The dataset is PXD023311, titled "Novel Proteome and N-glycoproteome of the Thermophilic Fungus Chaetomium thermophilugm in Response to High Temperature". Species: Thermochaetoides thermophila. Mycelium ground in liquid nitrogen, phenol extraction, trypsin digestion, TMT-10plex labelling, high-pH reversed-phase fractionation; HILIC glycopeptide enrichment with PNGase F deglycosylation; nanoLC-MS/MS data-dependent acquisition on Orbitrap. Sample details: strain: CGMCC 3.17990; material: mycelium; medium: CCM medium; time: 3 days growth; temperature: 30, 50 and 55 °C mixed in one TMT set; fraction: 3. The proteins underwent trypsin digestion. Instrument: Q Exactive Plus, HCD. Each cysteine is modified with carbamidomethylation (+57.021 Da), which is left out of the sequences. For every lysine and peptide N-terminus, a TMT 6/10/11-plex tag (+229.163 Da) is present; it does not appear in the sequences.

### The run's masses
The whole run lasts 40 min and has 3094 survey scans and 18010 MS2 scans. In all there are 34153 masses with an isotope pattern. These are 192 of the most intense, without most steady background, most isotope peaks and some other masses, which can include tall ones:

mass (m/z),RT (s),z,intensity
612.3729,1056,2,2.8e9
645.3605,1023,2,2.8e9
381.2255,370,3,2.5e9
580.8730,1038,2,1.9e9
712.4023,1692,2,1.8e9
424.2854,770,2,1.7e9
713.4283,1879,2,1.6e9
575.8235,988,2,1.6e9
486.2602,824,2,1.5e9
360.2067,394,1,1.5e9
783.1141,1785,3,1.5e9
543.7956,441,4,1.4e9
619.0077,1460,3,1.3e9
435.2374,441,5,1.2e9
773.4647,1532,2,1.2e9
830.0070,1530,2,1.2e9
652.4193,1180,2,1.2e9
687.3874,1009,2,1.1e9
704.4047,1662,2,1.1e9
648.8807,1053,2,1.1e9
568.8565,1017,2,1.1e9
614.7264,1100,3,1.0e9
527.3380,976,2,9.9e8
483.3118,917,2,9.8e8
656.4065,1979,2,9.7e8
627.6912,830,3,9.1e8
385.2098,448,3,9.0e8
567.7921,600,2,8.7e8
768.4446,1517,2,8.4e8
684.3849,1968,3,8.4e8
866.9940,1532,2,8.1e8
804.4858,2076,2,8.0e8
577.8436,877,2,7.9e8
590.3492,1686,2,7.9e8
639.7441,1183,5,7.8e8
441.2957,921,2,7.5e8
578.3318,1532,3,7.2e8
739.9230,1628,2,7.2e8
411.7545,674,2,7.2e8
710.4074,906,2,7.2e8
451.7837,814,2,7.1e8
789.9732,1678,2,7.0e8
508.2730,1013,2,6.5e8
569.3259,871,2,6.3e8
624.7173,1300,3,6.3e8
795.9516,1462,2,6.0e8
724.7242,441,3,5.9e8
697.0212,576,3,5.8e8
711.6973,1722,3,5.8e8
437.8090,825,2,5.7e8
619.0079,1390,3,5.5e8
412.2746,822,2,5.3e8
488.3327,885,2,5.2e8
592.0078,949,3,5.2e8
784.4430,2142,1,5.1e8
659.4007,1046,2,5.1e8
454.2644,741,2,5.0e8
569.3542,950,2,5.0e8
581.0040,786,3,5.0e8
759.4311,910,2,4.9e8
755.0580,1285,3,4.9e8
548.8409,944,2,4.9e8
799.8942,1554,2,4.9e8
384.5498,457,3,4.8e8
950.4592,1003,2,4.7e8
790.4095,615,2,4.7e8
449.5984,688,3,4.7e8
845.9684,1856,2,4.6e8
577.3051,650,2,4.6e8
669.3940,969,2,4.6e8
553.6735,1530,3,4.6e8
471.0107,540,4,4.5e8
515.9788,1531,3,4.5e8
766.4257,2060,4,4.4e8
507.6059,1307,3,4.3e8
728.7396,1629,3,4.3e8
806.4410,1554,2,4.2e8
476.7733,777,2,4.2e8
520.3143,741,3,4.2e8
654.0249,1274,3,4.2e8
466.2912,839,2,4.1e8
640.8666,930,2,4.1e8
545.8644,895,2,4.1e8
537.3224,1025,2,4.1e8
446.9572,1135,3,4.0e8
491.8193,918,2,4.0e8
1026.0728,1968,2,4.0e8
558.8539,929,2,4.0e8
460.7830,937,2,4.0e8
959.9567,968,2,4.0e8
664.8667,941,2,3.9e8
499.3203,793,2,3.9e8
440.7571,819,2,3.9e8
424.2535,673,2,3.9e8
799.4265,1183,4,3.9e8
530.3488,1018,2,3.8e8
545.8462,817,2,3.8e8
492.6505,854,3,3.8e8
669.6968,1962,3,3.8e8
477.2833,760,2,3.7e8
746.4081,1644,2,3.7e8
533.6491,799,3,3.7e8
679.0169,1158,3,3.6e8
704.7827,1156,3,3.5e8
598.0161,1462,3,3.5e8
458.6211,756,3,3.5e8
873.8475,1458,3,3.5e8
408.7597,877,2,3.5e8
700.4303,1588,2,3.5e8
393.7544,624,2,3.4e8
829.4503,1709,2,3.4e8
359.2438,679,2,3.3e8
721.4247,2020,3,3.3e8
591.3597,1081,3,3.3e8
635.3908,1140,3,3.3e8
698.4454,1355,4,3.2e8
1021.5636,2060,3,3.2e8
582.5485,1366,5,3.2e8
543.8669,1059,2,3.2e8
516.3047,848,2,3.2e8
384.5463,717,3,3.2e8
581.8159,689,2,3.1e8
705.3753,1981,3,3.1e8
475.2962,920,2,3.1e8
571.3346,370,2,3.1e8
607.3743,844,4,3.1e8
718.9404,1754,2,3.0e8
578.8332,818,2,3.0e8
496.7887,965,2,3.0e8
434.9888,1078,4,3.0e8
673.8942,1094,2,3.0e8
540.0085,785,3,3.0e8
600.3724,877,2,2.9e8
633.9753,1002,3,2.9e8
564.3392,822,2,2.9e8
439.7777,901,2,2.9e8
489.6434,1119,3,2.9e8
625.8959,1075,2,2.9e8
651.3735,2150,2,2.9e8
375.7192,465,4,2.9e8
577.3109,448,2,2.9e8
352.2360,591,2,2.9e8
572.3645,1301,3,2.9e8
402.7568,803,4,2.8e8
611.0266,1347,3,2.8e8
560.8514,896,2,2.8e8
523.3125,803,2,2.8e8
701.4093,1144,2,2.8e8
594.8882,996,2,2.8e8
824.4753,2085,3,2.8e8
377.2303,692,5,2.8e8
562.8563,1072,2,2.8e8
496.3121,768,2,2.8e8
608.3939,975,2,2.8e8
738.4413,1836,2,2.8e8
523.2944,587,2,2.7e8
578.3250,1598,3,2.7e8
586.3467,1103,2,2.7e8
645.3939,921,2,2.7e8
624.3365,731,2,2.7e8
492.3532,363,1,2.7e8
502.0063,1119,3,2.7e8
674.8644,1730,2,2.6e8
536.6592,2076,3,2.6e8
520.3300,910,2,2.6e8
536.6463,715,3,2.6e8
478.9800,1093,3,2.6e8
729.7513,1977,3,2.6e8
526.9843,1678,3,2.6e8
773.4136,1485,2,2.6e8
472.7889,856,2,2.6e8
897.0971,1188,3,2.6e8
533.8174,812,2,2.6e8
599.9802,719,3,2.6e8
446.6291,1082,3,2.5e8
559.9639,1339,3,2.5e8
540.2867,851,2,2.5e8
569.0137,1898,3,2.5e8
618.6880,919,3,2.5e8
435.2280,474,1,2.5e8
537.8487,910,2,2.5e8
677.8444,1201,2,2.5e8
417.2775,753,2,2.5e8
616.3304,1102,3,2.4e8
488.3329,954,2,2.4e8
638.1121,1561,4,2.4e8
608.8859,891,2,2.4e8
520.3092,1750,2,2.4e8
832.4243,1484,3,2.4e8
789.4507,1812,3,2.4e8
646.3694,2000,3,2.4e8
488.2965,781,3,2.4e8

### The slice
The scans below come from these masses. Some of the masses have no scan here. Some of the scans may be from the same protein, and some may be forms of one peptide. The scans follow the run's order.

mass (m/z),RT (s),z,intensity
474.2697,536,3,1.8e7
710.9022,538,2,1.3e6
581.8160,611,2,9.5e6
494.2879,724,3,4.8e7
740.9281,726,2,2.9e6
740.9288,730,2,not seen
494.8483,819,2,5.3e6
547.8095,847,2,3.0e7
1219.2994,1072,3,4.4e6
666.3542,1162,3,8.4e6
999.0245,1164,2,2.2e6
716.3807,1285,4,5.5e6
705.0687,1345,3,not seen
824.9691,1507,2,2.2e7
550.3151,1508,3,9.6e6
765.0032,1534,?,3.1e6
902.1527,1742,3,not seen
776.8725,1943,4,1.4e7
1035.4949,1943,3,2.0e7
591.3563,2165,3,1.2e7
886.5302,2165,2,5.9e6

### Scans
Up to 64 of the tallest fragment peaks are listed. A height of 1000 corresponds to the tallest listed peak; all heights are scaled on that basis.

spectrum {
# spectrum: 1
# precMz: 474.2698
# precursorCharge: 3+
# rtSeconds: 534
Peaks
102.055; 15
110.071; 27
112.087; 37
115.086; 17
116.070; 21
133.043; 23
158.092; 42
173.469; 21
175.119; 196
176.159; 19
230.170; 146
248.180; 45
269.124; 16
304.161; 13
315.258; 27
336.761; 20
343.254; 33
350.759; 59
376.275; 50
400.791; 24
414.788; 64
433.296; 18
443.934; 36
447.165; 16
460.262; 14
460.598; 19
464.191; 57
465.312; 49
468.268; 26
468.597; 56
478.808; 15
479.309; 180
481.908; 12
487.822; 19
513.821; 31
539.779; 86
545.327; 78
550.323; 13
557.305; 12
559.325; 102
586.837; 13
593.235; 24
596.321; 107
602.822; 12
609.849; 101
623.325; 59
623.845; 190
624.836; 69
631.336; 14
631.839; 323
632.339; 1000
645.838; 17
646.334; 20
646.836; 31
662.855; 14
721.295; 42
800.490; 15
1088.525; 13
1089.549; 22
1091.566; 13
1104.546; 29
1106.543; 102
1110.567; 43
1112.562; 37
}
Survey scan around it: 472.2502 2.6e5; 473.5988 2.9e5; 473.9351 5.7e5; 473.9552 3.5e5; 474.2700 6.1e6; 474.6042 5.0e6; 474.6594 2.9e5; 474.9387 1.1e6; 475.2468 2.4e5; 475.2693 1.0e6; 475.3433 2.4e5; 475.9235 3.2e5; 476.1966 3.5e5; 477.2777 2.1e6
Best candidate: LKQECER (0.99)
Fragment annotation: 102.055 -> immonium E, 112.087 -> immonium R-17, 133.043 -> immonium C(cam), 158.092 -> y1-17, 175.119 -> y1, 230.170 -> whole tag, 304.161 -> y2, 315.258 -> a1, 343.254 -> b1, 350.759 -> b2^2+, 414.788 -> b3^2+, 447.165 -> y3-17, 464.191 -> y3, 468.268 -> p-18^3+, 468.597 -> p-17^3+, 479.309 -> b4^2+, 539.779 -> y6^2+, 550.323 -> b5-18^2+, 559.325 -> b5^2+, 593.235 -> y4, 623.845 -> b6^2+, 721.295 -> y5

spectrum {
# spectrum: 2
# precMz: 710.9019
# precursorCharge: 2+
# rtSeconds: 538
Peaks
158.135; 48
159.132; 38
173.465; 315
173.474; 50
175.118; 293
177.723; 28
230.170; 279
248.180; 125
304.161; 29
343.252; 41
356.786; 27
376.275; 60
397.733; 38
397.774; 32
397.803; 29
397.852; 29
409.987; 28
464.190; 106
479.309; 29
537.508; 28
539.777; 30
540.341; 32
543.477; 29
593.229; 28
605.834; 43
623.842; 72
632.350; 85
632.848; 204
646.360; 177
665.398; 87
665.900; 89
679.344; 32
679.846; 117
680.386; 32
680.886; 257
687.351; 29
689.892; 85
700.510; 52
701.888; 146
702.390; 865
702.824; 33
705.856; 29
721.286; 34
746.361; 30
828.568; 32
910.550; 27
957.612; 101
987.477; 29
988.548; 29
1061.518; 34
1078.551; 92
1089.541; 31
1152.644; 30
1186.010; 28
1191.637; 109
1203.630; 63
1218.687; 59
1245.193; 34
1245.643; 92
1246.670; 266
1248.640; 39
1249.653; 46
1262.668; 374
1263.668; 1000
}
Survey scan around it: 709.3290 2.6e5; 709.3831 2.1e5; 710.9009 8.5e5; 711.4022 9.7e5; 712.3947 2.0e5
The same neutral mass as scan 1, at another charge and at about the same time. The peaks in common include that scan's b4^2+, b6^2+, y1, y2, y3, y4, y5 and y6^2+.
Best candidate: LKQECER (0.99)
Fragment annotation: 175.118 -> y1, 230.170 -> whole tag, 304.161 -> y2, 343.252 -> b1, 464.190 -> y3, 479.309 -> b4^2+, 539.777 -> y6^2+, 593.229 -> y4, 623.842 -> b6^2+, 700.510 -> b2, 701.888 -> p-18^2+, 702.390 -> p-17^2+, 721.286 -> y5, 828.568 -> b3, 957.612 -> b4, 1061.518 -> y6-17, 1078.551 -> y6, 1218.687 -> a6, 1246.670 -> b6

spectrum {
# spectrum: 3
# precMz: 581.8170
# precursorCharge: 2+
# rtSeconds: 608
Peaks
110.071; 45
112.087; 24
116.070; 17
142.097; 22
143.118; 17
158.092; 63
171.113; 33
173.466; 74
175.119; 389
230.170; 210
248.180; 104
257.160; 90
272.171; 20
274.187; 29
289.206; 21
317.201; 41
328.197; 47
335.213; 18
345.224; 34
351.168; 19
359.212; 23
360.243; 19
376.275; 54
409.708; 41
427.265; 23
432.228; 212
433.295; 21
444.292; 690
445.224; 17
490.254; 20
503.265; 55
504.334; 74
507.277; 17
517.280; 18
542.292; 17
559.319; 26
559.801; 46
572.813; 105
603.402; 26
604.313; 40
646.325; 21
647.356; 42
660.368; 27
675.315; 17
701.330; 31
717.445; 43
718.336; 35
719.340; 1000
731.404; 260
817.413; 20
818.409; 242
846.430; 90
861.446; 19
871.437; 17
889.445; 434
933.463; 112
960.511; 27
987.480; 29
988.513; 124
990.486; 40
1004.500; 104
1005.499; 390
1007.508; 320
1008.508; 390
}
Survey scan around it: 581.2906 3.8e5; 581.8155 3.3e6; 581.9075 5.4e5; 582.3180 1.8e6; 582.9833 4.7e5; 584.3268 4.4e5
Best candidate: SDATDVAVR (0.99)
Fragment annotation: 112.087 -> immonium R-17, 143.118 -> int. VA-28, 158.092 -> y1-17, 171.113 -> int. VA, 175.119 -> y1, 230.170 -> whole tag, 257.160 -> y2-17, 274.187 -> y2, 289.206 -> a1, 317.201 -> b1, 328.197 -> y3-17, 345.224 -> y3, 427.265 -> y4-17, 432.228 -> b2, 444.292 -> y4, 503.265 -> b3, 542.292 -> y5-17, 559.319 -> y5, 572.813 -> p-18^2+, 604.313 -> b4, 660.368 -> y6, 701.330 -> b5-18, 719.340 -> b5, 731.404 -> y7, 818.409 -> b6, 846.430 -> y8, 861.446 -> a7, 871.437 -> b7-18, 889.445 -> b7, 988.513 -> b8

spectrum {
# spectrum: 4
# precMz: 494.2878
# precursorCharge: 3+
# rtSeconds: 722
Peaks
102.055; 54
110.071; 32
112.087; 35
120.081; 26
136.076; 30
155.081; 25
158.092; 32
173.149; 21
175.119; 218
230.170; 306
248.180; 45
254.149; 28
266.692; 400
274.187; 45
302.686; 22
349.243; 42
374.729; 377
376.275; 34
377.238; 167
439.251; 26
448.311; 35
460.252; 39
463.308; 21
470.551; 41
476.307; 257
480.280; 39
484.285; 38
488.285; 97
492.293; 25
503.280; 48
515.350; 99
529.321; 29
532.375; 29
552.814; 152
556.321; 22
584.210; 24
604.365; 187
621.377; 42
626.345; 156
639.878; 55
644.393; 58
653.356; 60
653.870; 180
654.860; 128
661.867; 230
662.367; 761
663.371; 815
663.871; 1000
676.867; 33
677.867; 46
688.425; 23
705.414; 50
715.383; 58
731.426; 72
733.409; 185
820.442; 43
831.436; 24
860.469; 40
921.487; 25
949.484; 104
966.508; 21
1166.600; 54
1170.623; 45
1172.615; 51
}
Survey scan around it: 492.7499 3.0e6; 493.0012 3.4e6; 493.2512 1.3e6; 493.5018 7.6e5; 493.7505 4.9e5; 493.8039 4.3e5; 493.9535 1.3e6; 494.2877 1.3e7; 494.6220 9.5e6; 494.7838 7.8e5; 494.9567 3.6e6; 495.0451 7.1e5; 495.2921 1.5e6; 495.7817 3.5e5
Best candidate: FVQESEKR (0.99)
Fragment annotation: 102.055 -> immonium E, 112.087 -> immonium R-17, 120.081 -> immonium F, 158.092 -> y1-17, 175.119 -> y1, 230.170 -> whole tag, 266.692 -> y2^2+, 349.243 -> a1, 374.729 -> y4^2+, 377.238 -> b1, 439.251 -> y5^2+, 448.311 -> a2, 476.307 -> b2, 488.285 -> p-18^3+, 503.280 -> y6^2+, 515.350 -> y2-17, 532.375 -> y2, 552.814 -> y7^2+, 604.365 -> b3, 644.393 -> y3-17, 653.870 -> b7^2+, 705.414 -> a4, 731.426 -> y4-17, 733.409 -> b4, 820.442 -> b5, 860.469 -> y5-17, 921.487 -> a6, 949.484 -> b6

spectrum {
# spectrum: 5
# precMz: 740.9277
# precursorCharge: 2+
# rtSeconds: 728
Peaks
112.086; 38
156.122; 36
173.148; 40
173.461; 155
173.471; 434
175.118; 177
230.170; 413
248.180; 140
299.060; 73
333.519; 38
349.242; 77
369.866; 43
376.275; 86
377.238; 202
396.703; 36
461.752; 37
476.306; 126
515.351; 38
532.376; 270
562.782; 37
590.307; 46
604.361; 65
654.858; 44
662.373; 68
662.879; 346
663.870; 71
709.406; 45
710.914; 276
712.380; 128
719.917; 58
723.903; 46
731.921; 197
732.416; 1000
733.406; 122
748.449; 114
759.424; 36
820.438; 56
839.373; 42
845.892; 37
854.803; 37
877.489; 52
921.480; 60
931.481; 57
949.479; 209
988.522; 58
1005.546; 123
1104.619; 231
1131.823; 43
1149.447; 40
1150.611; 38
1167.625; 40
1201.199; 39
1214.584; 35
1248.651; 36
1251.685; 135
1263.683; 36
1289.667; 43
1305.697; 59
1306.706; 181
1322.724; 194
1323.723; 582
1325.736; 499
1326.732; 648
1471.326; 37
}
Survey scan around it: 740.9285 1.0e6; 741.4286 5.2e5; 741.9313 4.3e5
Same neutral mass as scan 4, in a different charge state and at about the same time. Recurring here: scan 4's b1, b2, b3, b4, b5, b6, y1 and y2.
Best candidate: FVQESEKR (0.99)
Fragment annotation: 112.086 -> immonium R-17, 175.118 -> y1, 230.170 -> whole tag, 349.242 -> a1, 377.238 -> b1, 476.306 -> b2, 515.351 -> y2-17, 532.376 -> y2, 604.361 -> b3, 731.921 -> p-18^2+, 732.416 -> p-17^2+, 733.406 -> b4, 748.449 -> y4, 820.438 -> b5, 877.489 -> y5, 921.480 -> a6, 949.479 -> b6, 988.522 -> y6-17, 1005.546 -> y6, 1104.619 -> y7

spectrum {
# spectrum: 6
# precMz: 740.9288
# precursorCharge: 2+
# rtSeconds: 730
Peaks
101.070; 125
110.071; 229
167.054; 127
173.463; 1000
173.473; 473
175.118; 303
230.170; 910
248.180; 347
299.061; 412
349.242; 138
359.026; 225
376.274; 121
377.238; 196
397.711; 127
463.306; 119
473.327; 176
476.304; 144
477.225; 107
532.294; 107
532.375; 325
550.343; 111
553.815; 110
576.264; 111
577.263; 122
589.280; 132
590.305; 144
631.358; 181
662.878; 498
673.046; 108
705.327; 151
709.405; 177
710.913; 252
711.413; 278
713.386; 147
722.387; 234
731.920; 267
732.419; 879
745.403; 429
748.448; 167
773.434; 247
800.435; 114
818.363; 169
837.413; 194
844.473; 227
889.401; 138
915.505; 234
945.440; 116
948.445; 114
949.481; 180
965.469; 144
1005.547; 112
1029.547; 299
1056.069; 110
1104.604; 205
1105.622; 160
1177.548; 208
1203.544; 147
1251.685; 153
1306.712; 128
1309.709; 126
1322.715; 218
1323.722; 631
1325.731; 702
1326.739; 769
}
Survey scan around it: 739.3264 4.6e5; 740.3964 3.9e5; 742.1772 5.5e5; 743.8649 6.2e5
Same neutral mass as scan 4, in a different charge state and at about the same time. Shared peaks include that scan's b1, b2, b6, y1 and y2.
Best candidate: FVQESEKR (0.98)
Fragment annotation: 101.070 -> immonium Q, 175.118 -> y1, 230.170 -> whole tag, 349.242 -> a1, 377.238 -> b1, 476.304 -> b2, 532.375 -> y2, 731.920 -> p-18^2+, 732.419 -> p-17^2+, 748.448 -> y4, 949.481 -> b6, 1005.547 -> y6

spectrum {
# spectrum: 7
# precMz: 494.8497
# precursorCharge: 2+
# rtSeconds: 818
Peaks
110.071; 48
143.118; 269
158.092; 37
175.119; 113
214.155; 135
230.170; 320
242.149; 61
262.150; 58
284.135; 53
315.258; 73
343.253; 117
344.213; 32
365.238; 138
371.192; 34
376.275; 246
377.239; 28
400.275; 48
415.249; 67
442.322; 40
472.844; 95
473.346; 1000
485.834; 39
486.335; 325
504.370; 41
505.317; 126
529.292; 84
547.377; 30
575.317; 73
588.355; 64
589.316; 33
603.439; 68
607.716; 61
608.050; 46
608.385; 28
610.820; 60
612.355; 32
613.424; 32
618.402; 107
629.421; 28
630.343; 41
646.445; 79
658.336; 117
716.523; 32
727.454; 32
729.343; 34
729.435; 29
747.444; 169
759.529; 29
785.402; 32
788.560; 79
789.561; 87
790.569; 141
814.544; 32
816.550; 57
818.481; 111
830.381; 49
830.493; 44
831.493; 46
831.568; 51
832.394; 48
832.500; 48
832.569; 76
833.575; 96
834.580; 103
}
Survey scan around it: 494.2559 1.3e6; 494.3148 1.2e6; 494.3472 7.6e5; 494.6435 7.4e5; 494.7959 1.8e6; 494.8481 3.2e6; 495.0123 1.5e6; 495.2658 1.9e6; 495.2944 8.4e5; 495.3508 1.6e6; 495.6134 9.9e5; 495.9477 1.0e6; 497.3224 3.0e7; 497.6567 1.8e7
Best candidate: none found

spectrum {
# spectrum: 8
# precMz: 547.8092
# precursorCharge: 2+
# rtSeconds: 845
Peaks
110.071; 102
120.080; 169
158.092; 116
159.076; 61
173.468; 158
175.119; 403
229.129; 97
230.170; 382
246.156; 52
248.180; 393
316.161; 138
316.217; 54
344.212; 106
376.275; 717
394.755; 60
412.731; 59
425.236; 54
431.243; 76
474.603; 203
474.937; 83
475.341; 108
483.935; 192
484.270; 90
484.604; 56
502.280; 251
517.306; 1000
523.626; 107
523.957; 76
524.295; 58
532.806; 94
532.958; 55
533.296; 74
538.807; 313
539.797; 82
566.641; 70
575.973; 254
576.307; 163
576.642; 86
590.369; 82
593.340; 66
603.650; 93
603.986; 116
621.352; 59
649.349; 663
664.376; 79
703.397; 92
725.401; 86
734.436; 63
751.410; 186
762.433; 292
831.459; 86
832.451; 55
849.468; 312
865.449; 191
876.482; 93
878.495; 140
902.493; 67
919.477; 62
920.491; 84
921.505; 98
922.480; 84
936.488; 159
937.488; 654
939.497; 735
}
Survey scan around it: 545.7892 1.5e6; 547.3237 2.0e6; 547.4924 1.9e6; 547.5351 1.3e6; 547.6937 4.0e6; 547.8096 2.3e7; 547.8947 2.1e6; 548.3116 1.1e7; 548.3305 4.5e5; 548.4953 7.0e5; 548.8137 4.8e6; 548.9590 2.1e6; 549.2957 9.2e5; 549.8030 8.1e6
Best candidate: NSAFISAR (0.99)
Fragment annotation: 120.080 -> immonium F, 158.092 -> y1-17, 175.119 -> y1, 229.129 -> y2-17, 230.170 -> whole tag, 246.156 -> y2, 316.161 -> y3-17, 316.217 -> a1, 344.212 -> b1, 431.243 -> b2, 484.270 -> b3-18, 502.280 -> b3, 538.807 -> p-18^2+, 576.307 -> y5-17, 593.340 -> y5, 621.352 -> a4, 649.349 -> b4, 664.376 -> y6, 734.436 -> a5, 751.410 -> y7, 762.433 -> b5, 831.459 -> b6-18, 849.468 -> b6, 902.493 -> b7-18

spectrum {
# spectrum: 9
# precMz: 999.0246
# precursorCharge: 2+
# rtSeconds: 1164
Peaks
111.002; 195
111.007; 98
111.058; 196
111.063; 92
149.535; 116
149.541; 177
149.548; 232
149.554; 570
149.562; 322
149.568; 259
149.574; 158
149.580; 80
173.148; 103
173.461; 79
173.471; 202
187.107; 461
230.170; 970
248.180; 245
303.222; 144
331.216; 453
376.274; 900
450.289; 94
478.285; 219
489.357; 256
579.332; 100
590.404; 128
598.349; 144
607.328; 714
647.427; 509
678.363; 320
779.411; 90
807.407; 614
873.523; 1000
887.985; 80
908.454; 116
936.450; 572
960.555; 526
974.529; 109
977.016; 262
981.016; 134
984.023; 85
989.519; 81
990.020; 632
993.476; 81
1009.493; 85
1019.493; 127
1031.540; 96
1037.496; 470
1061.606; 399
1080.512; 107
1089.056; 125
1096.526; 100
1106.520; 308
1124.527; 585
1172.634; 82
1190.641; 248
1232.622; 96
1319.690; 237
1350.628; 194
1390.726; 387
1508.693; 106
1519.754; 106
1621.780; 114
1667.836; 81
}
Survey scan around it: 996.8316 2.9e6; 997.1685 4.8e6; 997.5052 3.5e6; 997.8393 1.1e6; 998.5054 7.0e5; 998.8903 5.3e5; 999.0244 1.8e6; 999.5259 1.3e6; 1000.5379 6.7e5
Best candidate: TFEAEETSPEGTIK (0.99)
Fragment annotation: 230.170 -> whole tag, 303.222 -> a1, 331.216 -> b1, 376.274 -> y1, 450.289 -> a2, 478.285 -> b2, 489.357 -> y2, 579.332 -> a3, 590.404 -> y3, 607.328 -> b3, 647.427 -> y4, 678.363 -> b4, 779.411 -> a5, 807.407 -> b5, 873.523 -> y6, 908.454 -> a6, 936.450 -> b6, 960.555 -> y7, 990.020 -> p-18^2+, 1019.493 -> b7-18, 1037.496 -> b7, 1061.606 -> y8, 1096.526 -> a8, 1106.520 -> b8-18, 1124.527 -> b8, 1172.634 -> y9-18, 1190.641 -> y9, 1319.690 -> y10, 1350.628 -> b10, 1390.726 -> y11, 1508.693 -> b12, 1519.754 -> y12, 1621.780 -> b13

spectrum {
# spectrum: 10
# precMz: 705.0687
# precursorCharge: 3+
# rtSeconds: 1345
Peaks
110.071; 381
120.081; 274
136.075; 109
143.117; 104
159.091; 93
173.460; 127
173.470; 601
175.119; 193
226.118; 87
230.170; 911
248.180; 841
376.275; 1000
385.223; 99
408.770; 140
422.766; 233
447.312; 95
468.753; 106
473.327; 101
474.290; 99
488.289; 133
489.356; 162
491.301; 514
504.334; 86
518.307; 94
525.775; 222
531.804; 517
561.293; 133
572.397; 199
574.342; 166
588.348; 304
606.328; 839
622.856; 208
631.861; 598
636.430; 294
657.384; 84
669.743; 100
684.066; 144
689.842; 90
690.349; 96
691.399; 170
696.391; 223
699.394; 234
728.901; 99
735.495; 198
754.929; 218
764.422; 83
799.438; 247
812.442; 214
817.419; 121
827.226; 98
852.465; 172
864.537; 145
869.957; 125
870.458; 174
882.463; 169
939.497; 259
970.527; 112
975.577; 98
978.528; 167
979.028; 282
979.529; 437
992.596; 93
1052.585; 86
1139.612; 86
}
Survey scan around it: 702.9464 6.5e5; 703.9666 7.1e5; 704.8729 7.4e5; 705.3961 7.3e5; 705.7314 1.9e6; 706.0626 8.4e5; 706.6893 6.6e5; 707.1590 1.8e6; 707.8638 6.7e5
Best candidate: KQEMSLSFVNDK (0.99)
Fragment annotation: 120.081 -> immonium F, 230.170 -> whole tag, 376.275 -> y1, 422.766 -> b3^2+, 488.289 -> b4^2+, 491.301 -> y2, 531.804 -> b5^2+, 588.348 -> b6^2+, 622.856 -> b7-18^2+, 631.861 -> b7^2+, 696.391 -> b8-18^2+, 699.394 -> p-17^3+, 754.929 -> b9^2+

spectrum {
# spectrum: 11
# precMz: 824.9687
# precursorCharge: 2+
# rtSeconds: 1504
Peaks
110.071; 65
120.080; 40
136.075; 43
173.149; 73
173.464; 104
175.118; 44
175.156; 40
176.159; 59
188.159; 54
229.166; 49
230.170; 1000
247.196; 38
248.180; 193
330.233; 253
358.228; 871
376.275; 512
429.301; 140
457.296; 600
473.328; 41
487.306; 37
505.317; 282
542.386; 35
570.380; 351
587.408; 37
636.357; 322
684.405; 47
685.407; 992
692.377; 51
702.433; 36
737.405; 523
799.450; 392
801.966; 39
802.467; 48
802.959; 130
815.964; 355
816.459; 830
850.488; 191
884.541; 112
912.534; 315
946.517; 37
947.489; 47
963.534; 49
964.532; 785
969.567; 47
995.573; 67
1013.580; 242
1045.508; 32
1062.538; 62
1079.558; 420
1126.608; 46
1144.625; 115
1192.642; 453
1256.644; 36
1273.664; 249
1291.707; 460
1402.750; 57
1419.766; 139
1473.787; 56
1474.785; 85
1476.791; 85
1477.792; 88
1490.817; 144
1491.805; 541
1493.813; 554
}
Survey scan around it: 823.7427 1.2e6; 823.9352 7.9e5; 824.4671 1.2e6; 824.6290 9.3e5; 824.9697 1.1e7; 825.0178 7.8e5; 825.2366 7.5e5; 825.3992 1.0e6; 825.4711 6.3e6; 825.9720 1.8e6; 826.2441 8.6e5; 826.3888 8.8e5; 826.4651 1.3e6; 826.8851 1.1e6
Best candidate: QVLDNLTMEK (0.99)
Fragment annotation: 230.170 -> whole tag, 330.233 -> a1, 358.228 -> b1, 376.275 -> y1, 429.301 -> a2, 457.296 -> b2, 487.306 -> y2-18, 505.317 -> y2, 542.386 -> a3, 570.380 -> b3, 636.357 -> y3, 685.407 -> b4, 737.405 -> y4, 799.450 -> b5, 815.964 -> p-18^2+, 816.459 -> p-17^2+, 850.488 -> y5, 884.541 -> a6, 912.534 -> b6, 946.517 -> y6-18, 964.532 -> y6, 995.573 -> b7-18, 1013.580 -> b7, 1062.538 -> y7-17, 1079.558 -> y7, 1126.608 -> b8-18, 1144.625 -> b8, 1192.642 -> y8, 1256.644 -> b9-17, 1273.664 -> b9, 1291.707 -> y9

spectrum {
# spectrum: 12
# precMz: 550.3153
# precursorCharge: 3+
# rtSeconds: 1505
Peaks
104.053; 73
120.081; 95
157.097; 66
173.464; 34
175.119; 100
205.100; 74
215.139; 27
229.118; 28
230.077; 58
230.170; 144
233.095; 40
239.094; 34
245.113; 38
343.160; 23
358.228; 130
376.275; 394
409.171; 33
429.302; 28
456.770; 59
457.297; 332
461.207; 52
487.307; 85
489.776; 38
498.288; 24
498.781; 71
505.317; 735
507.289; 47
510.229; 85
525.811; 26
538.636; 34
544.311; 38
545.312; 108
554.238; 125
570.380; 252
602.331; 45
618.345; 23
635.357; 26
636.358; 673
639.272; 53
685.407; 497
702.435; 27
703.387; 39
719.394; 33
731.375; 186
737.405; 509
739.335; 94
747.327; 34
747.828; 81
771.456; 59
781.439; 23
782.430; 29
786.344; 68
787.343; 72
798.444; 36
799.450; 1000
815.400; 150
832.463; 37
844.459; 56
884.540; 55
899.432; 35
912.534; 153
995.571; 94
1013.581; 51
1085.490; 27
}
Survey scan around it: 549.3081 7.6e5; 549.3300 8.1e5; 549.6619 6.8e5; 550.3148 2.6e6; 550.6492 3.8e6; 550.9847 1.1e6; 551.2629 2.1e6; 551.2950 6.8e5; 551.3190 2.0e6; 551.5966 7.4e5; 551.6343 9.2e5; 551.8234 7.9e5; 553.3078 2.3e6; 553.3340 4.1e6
The same neutral mass as scan 11, at another charge and at about the same time. Shared peaks include that scan's b4, b5, b6, b7, y1, y2, y3 and y4.
Best candidate: QVLDNLTMEK (0.99)
Fragment annotation: 104.053 -> immonium M, 205.100 -> int. TM-28, 215.139 -> int. LT, 229.118 -> int. LD, 230.077 -> int. DN, 230.170 -> whole tag, 233.095 -> int. TM, 343.160 -> int. LDN, 358.228 -> b1, 376.275 -> y1, 429.302 -> a2, 457.297 -> b2, 487.307 -> y2-18, 505.317 -> y2, 544.311 -> p-18^3+, 570.380 -> b3, 618.345 -> y3-18, 636.358 -> y3, 685.407 -> b4, 719.394 -> y4-18, 737.405 -> y4, 771.456 -> a5, 781.439 -> b5-18, 782.430 -> b5-17, 799.450 -> b5, 884.540 -> a6, 912.534 -> b6, 995.571 -> b7-18, 1013.581 -> b7

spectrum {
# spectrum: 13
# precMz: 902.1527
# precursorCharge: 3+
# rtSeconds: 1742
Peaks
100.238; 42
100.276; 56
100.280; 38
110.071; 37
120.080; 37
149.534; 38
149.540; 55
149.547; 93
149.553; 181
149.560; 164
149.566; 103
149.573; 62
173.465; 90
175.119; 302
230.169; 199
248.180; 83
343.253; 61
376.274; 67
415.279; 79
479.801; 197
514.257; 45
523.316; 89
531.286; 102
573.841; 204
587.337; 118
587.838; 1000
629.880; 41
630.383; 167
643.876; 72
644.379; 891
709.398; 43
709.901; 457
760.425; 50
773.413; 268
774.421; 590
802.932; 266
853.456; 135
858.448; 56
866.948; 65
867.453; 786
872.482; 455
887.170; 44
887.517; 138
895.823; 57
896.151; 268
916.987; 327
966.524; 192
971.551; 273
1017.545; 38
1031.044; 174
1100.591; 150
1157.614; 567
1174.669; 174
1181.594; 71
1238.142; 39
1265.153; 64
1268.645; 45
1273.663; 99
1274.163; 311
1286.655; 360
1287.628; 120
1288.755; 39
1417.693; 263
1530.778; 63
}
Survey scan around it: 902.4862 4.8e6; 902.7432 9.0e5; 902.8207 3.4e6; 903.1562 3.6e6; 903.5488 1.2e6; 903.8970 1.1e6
Best candidate: IKEESEIMEGEVVEIQIDR (0.99)
Fragment annotation: 175.119 -> y1, 230.169 -> whole tag, 343.253 -> b1, 415.279 -> b3^2+, 479.801 -> b4^2+, 514.257 -> y4-17, 523.316 -> b5^2+, 531.286 -> y4, 587.838 -> b6^2+, 709.901 -> b8^2+, 773.413 -> y6, 774.421 -> b9^2+, 802.932 -> b10^2+, 858.448 -> b11-18^2+, 867.453 -> b11^2+, 872.482 -> y7, 896.151 -> p-18^3+, 916.987 -> b12^2+, 966.524 -> b13^2+, 971.551 -> y8, 1031.044 -> b14^2+, 1100.591 -> y9, 1157.614 -> y10, 1174.669 -> b6, 1181.594 -> y18^2+, 1268.645 -> y11-18, 1286.655 -> y11, 1417.693 -> y12, 1530.778 -> y13

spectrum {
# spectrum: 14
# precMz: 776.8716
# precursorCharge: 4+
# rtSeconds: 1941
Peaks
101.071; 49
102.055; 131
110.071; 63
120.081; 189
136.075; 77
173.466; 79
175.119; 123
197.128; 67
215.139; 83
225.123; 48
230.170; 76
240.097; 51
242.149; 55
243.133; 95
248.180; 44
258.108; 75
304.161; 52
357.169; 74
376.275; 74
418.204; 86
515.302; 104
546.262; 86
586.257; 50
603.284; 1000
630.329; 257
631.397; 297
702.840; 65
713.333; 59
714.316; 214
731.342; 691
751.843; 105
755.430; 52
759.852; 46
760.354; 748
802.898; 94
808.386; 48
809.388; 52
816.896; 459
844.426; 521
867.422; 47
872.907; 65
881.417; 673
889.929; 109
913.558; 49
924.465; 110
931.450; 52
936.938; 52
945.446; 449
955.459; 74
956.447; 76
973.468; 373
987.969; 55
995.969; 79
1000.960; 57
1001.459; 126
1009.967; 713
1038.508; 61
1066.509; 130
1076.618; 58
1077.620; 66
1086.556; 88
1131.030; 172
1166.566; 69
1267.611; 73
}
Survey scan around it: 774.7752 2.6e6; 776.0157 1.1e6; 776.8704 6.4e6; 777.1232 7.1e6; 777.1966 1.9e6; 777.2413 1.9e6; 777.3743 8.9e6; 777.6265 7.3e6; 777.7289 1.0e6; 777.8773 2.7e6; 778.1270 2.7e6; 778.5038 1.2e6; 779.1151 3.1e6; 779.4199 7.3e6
Best candidate: AVDDFFNQTHDIEQELELQGQNER (0.99)
Fragment annotation: 101.071 -> immonium Q, 102.055 -> immonium E, 110.071 -> immonium H, 120.081 -> immonium F, 175.119 -> y1, 215.139 -> int. IE-28, 225.123 -> int. IE-18, 230.170 -> whole tag, 240.097 -> int. EQ-18, 242.149 -> int. LQ, 243.133 -> int. IE, 258.108 -> int. EQ, 304.161 -> y2, 357.169 -> y6-18^2+, 418.204 -> y3, 515.302 -> b3, 546.262 -> y4, 586.257 -> y5-17, 603.284 -> y5, 630.329 -> b4, 702.840 -> b10^2+, 713.333 -> y6-18, 714.316 -> y6-17, 731.342 -> y6, 751.843 -> b11-17^2+, 760.354 -> b11^2+, 808.386 -> b12-17^2+, 816.896 -> b12^2+, 844.426 -> y7, 872.907 -> b13-17^2+, 881.417 -> b13^2+, 924.465 -> b6, 936.938 -> b14-17^2+, 945.446 -> b14^2+, 955.459 -> y8-18, 956.447 -> y8-17, 973.468 -> y8, 1000.960 -> b15-18^2+, 1001.459 -> b15-17^2+, 1009.967 -> b15^2+, 1038.508 -> b7, 1066.509 -> b16^2+, 1086.556 -> y9, 1131.030 -> b17^2+, 1166.566 -> b8, 1267.611 -> b9

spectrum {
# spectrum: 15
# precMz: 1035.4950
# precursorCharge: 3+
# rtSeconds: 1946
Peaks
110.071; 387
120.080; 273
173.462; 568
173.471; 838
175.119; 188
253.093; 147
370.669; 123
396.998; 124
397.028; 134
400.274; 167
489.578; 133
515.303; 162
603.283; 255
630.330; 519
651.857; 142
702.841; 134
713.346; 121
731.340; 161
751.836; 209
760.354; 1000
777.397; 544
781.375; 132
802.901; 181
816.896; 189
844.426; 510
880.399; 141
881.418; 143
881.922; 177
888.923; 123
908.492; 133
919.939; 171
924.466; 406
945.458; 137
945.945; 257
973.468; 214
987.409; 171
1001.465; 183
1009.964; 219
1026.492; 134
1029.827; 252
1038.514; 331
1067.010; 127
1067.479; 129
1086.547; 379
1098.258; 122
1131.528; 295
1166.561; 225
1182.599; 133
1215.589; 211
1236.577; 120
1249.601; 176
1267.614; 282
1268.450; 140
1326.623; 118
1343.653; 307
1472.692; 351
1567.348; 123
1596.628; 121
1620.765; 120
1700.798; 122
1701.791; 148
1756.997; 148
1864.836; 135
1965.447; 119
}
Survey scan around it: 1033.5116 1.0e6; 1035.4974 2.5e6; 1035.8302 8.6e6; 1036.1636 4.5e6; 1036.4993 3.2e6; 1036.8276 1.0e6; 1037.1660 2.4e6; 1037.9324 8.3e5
The same neutral mass as scan 14, in a different charge state and at about the same time. Shared peaks include scan 14's b13^2+, b15^2+, y1, y5, y6, y7, y8 and y9.
Best candidate: AVDDFFNQTHDIEQELELQGQNER (0.99)
Fragment annotation: 110.071 -> immonium H, 120.080 -> immonium F, 175.119 -> y1, 253.093 -> int. HD, 400.274 -> b2, 515.303 -> b3, 603.283 -> y5, 630.330 -> b4, 702.841 -> b10^2+, 731.340 -> y6, 751.836 -> b11-17^2+, 760.354 -> b11^2+, 777.397 -> b5, 816.896 -> b12^2+, 844.426 -> y7, 881.418 -> b13^2+, 881.922 -> b13^2+ M+1, 924.466 -> b6, 973.468 -> y8, 1001.465 -> b15-17^2+, 1009.964 -> b15^2+, 1029.827 -> p-17^3+, 1038.514 -> b7, 1086.547 -> y9, 1166.561 -> b8, 1215.589 -> y10, 1249.601 -> b9-18, 1267.614 -> b9, 1326.623 -> y11-17, 1343.653 -> y11, 1472.692 -> y12, 1700.798 -> y14, 1701.791 -> y14 M+1

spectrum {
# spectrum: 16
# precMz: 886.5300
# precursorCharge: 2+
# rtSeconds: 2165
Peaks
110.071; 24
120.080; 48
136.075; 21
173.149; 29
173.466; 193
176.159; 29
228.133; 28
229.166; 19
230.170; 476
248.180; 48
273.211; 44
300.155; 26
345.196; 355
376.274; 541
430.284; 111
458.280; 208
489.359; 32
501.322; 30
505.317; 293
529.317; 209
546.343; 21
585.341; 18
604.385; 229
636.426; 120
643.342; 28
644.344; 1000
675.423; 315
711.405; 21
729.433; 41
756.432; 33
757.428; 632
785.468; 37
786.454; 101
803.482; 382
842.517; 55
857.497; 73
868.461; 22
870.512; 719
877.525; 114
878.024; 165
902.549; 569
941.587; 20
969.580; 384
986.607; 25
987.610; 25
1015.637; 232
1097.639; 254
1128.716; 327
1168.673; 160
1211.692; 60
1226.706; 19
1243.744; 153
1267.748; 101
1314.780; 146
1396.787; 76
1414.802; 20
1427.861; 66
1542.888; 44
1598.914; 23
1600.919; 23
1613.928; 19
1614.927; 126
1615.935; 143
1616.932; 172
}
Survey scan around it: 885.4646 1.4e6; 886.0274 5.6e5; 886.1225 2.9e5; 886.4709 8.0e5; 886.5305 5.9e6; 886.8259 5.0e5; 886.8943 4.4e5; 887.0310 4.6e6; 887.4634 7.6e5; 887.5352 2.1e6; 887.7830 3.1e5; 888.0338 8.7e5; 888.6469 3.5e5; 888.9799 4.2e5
Best candidate: DIADLIVQAVEK (0.99)
Fragment annotation: 228.133 -> int. VQ, 230.170 -> whole tag, 300.155 -> int. IAD, 345.196 -> b1, 376.274 -> y1, 430.284 -> a2, 458.280 -> b2, 501.322 -> a3, 505.317 -> y2, 529.317 -> b3, 604.385 -> y3, 644.344 -> b4, 675.423 -> y4, 729.433 -> a5, 757.428 -> b5, 785.468 -> y5-18, 786.454 -> y5-17, 803.482 -> y5, 842.517 -> a6, 870.512 -> b6, 877.525 -> p-18^2+, 878.024 -> p-17^2+, 902.549 -> y6, 941.587 -> a7, 969.580 -> b7, 1015.637 -> y7, 1097.639 -> b8, 1128.716 -> y8, 1168.673 -> b9, 1226.706 -> y9-17, 1243.744 -> y9, 1267.748 -> b10, 1314.780 -> y10, 1396.787 -> b11, 1427.861 -> y11

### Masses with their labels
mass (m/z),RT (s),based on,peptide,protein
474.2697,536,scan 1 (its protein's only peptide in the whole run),LKQECER,Centromere-binding protein 1-like protein (G0S678) (rests on one peptide)
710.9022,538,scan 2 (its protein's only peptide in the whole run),LKQECER,Centromere-binding protein 1-like protein (G0S678) (rests on one peptide)
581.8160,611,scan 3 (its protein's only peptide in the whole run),SDATDVAVR,Conserved oligomeric Golgi complex subunit 4 (G0SCB4) (rests on one peptide)
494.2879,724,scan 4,FVQESEKR,RuvB-like helicase (G0RYC2)
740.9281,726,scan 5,FVQESEKR,RuvB-like helicase (G0RYC2)
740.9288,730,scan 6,FVQESEKR,RuvB-like helicase (G0RYC2)
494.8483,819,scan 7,unassigned,-
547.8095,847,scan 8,NSAFISAR,G domain-containing protein (G0SFR6)
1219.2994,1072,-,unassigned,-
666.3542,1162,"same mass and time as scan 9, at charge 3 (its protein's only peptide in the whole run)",TFEAEETSPEGTIK,Putative mitochondrial chaperone protein (G0SC96) (rests on one peptide)
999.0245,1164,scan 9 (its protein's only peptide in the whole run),TFEAEETSPEGTIK,Putative mitochondrial chaperone protein (G0SC96) (rests on one peptide)
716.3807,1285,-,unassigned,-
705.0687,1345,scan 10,KQEMSLSFVNDK,G domain-containing protein (G0SFR6)
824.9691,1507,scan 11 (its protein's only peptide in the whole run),QVLDNLTMEK,"KRT9 of Homo sapiens (or a close relative), a contaminant (rests on one peptide)"
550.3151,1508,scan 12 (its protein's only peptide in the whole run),QVLDNLTMEK,"KRT9 of Homo sapiens (or a close relative), a contaminant (rests on one peptide)"
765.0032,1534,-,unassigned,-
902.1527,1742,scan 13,IKEESEIMEGEVVEIQIDR,RuvB-like helicase (G0RYC2)
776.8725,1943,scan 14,AVDDFFNQTHDIEQELELQGQNER,G domain-containing protein (G0SFR6)
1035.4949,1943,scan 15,AVDDFFNQTHDIEQELELQGQNER,G domain-containing protein (G0SFR6)
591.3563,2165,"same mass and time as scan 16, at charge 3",DIADLIVQAVEK,G domain-containing protein (G0SFR6)
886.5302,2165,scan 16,DIADLIVQAVEK,G domain-containing protein (G0SFR6)

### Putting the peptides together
- Scans 4, 5, 6 and 13: 2 peptides of RuvB-like helicase (CTHT_0006170, G0RYC2, Chaetomium thermophilum). These scans cover residues 131-149 and 441-448 of its 488 residues.
- Scans 8, 10, 14, 15 and 16: 4 peptides of G domain-containing protein (CTHT_0071850, G0SFR6, Chaetomium thermophilum). These scans cover residues 53-76, 253-260, 449-460 and 493-504 of its 521 residues.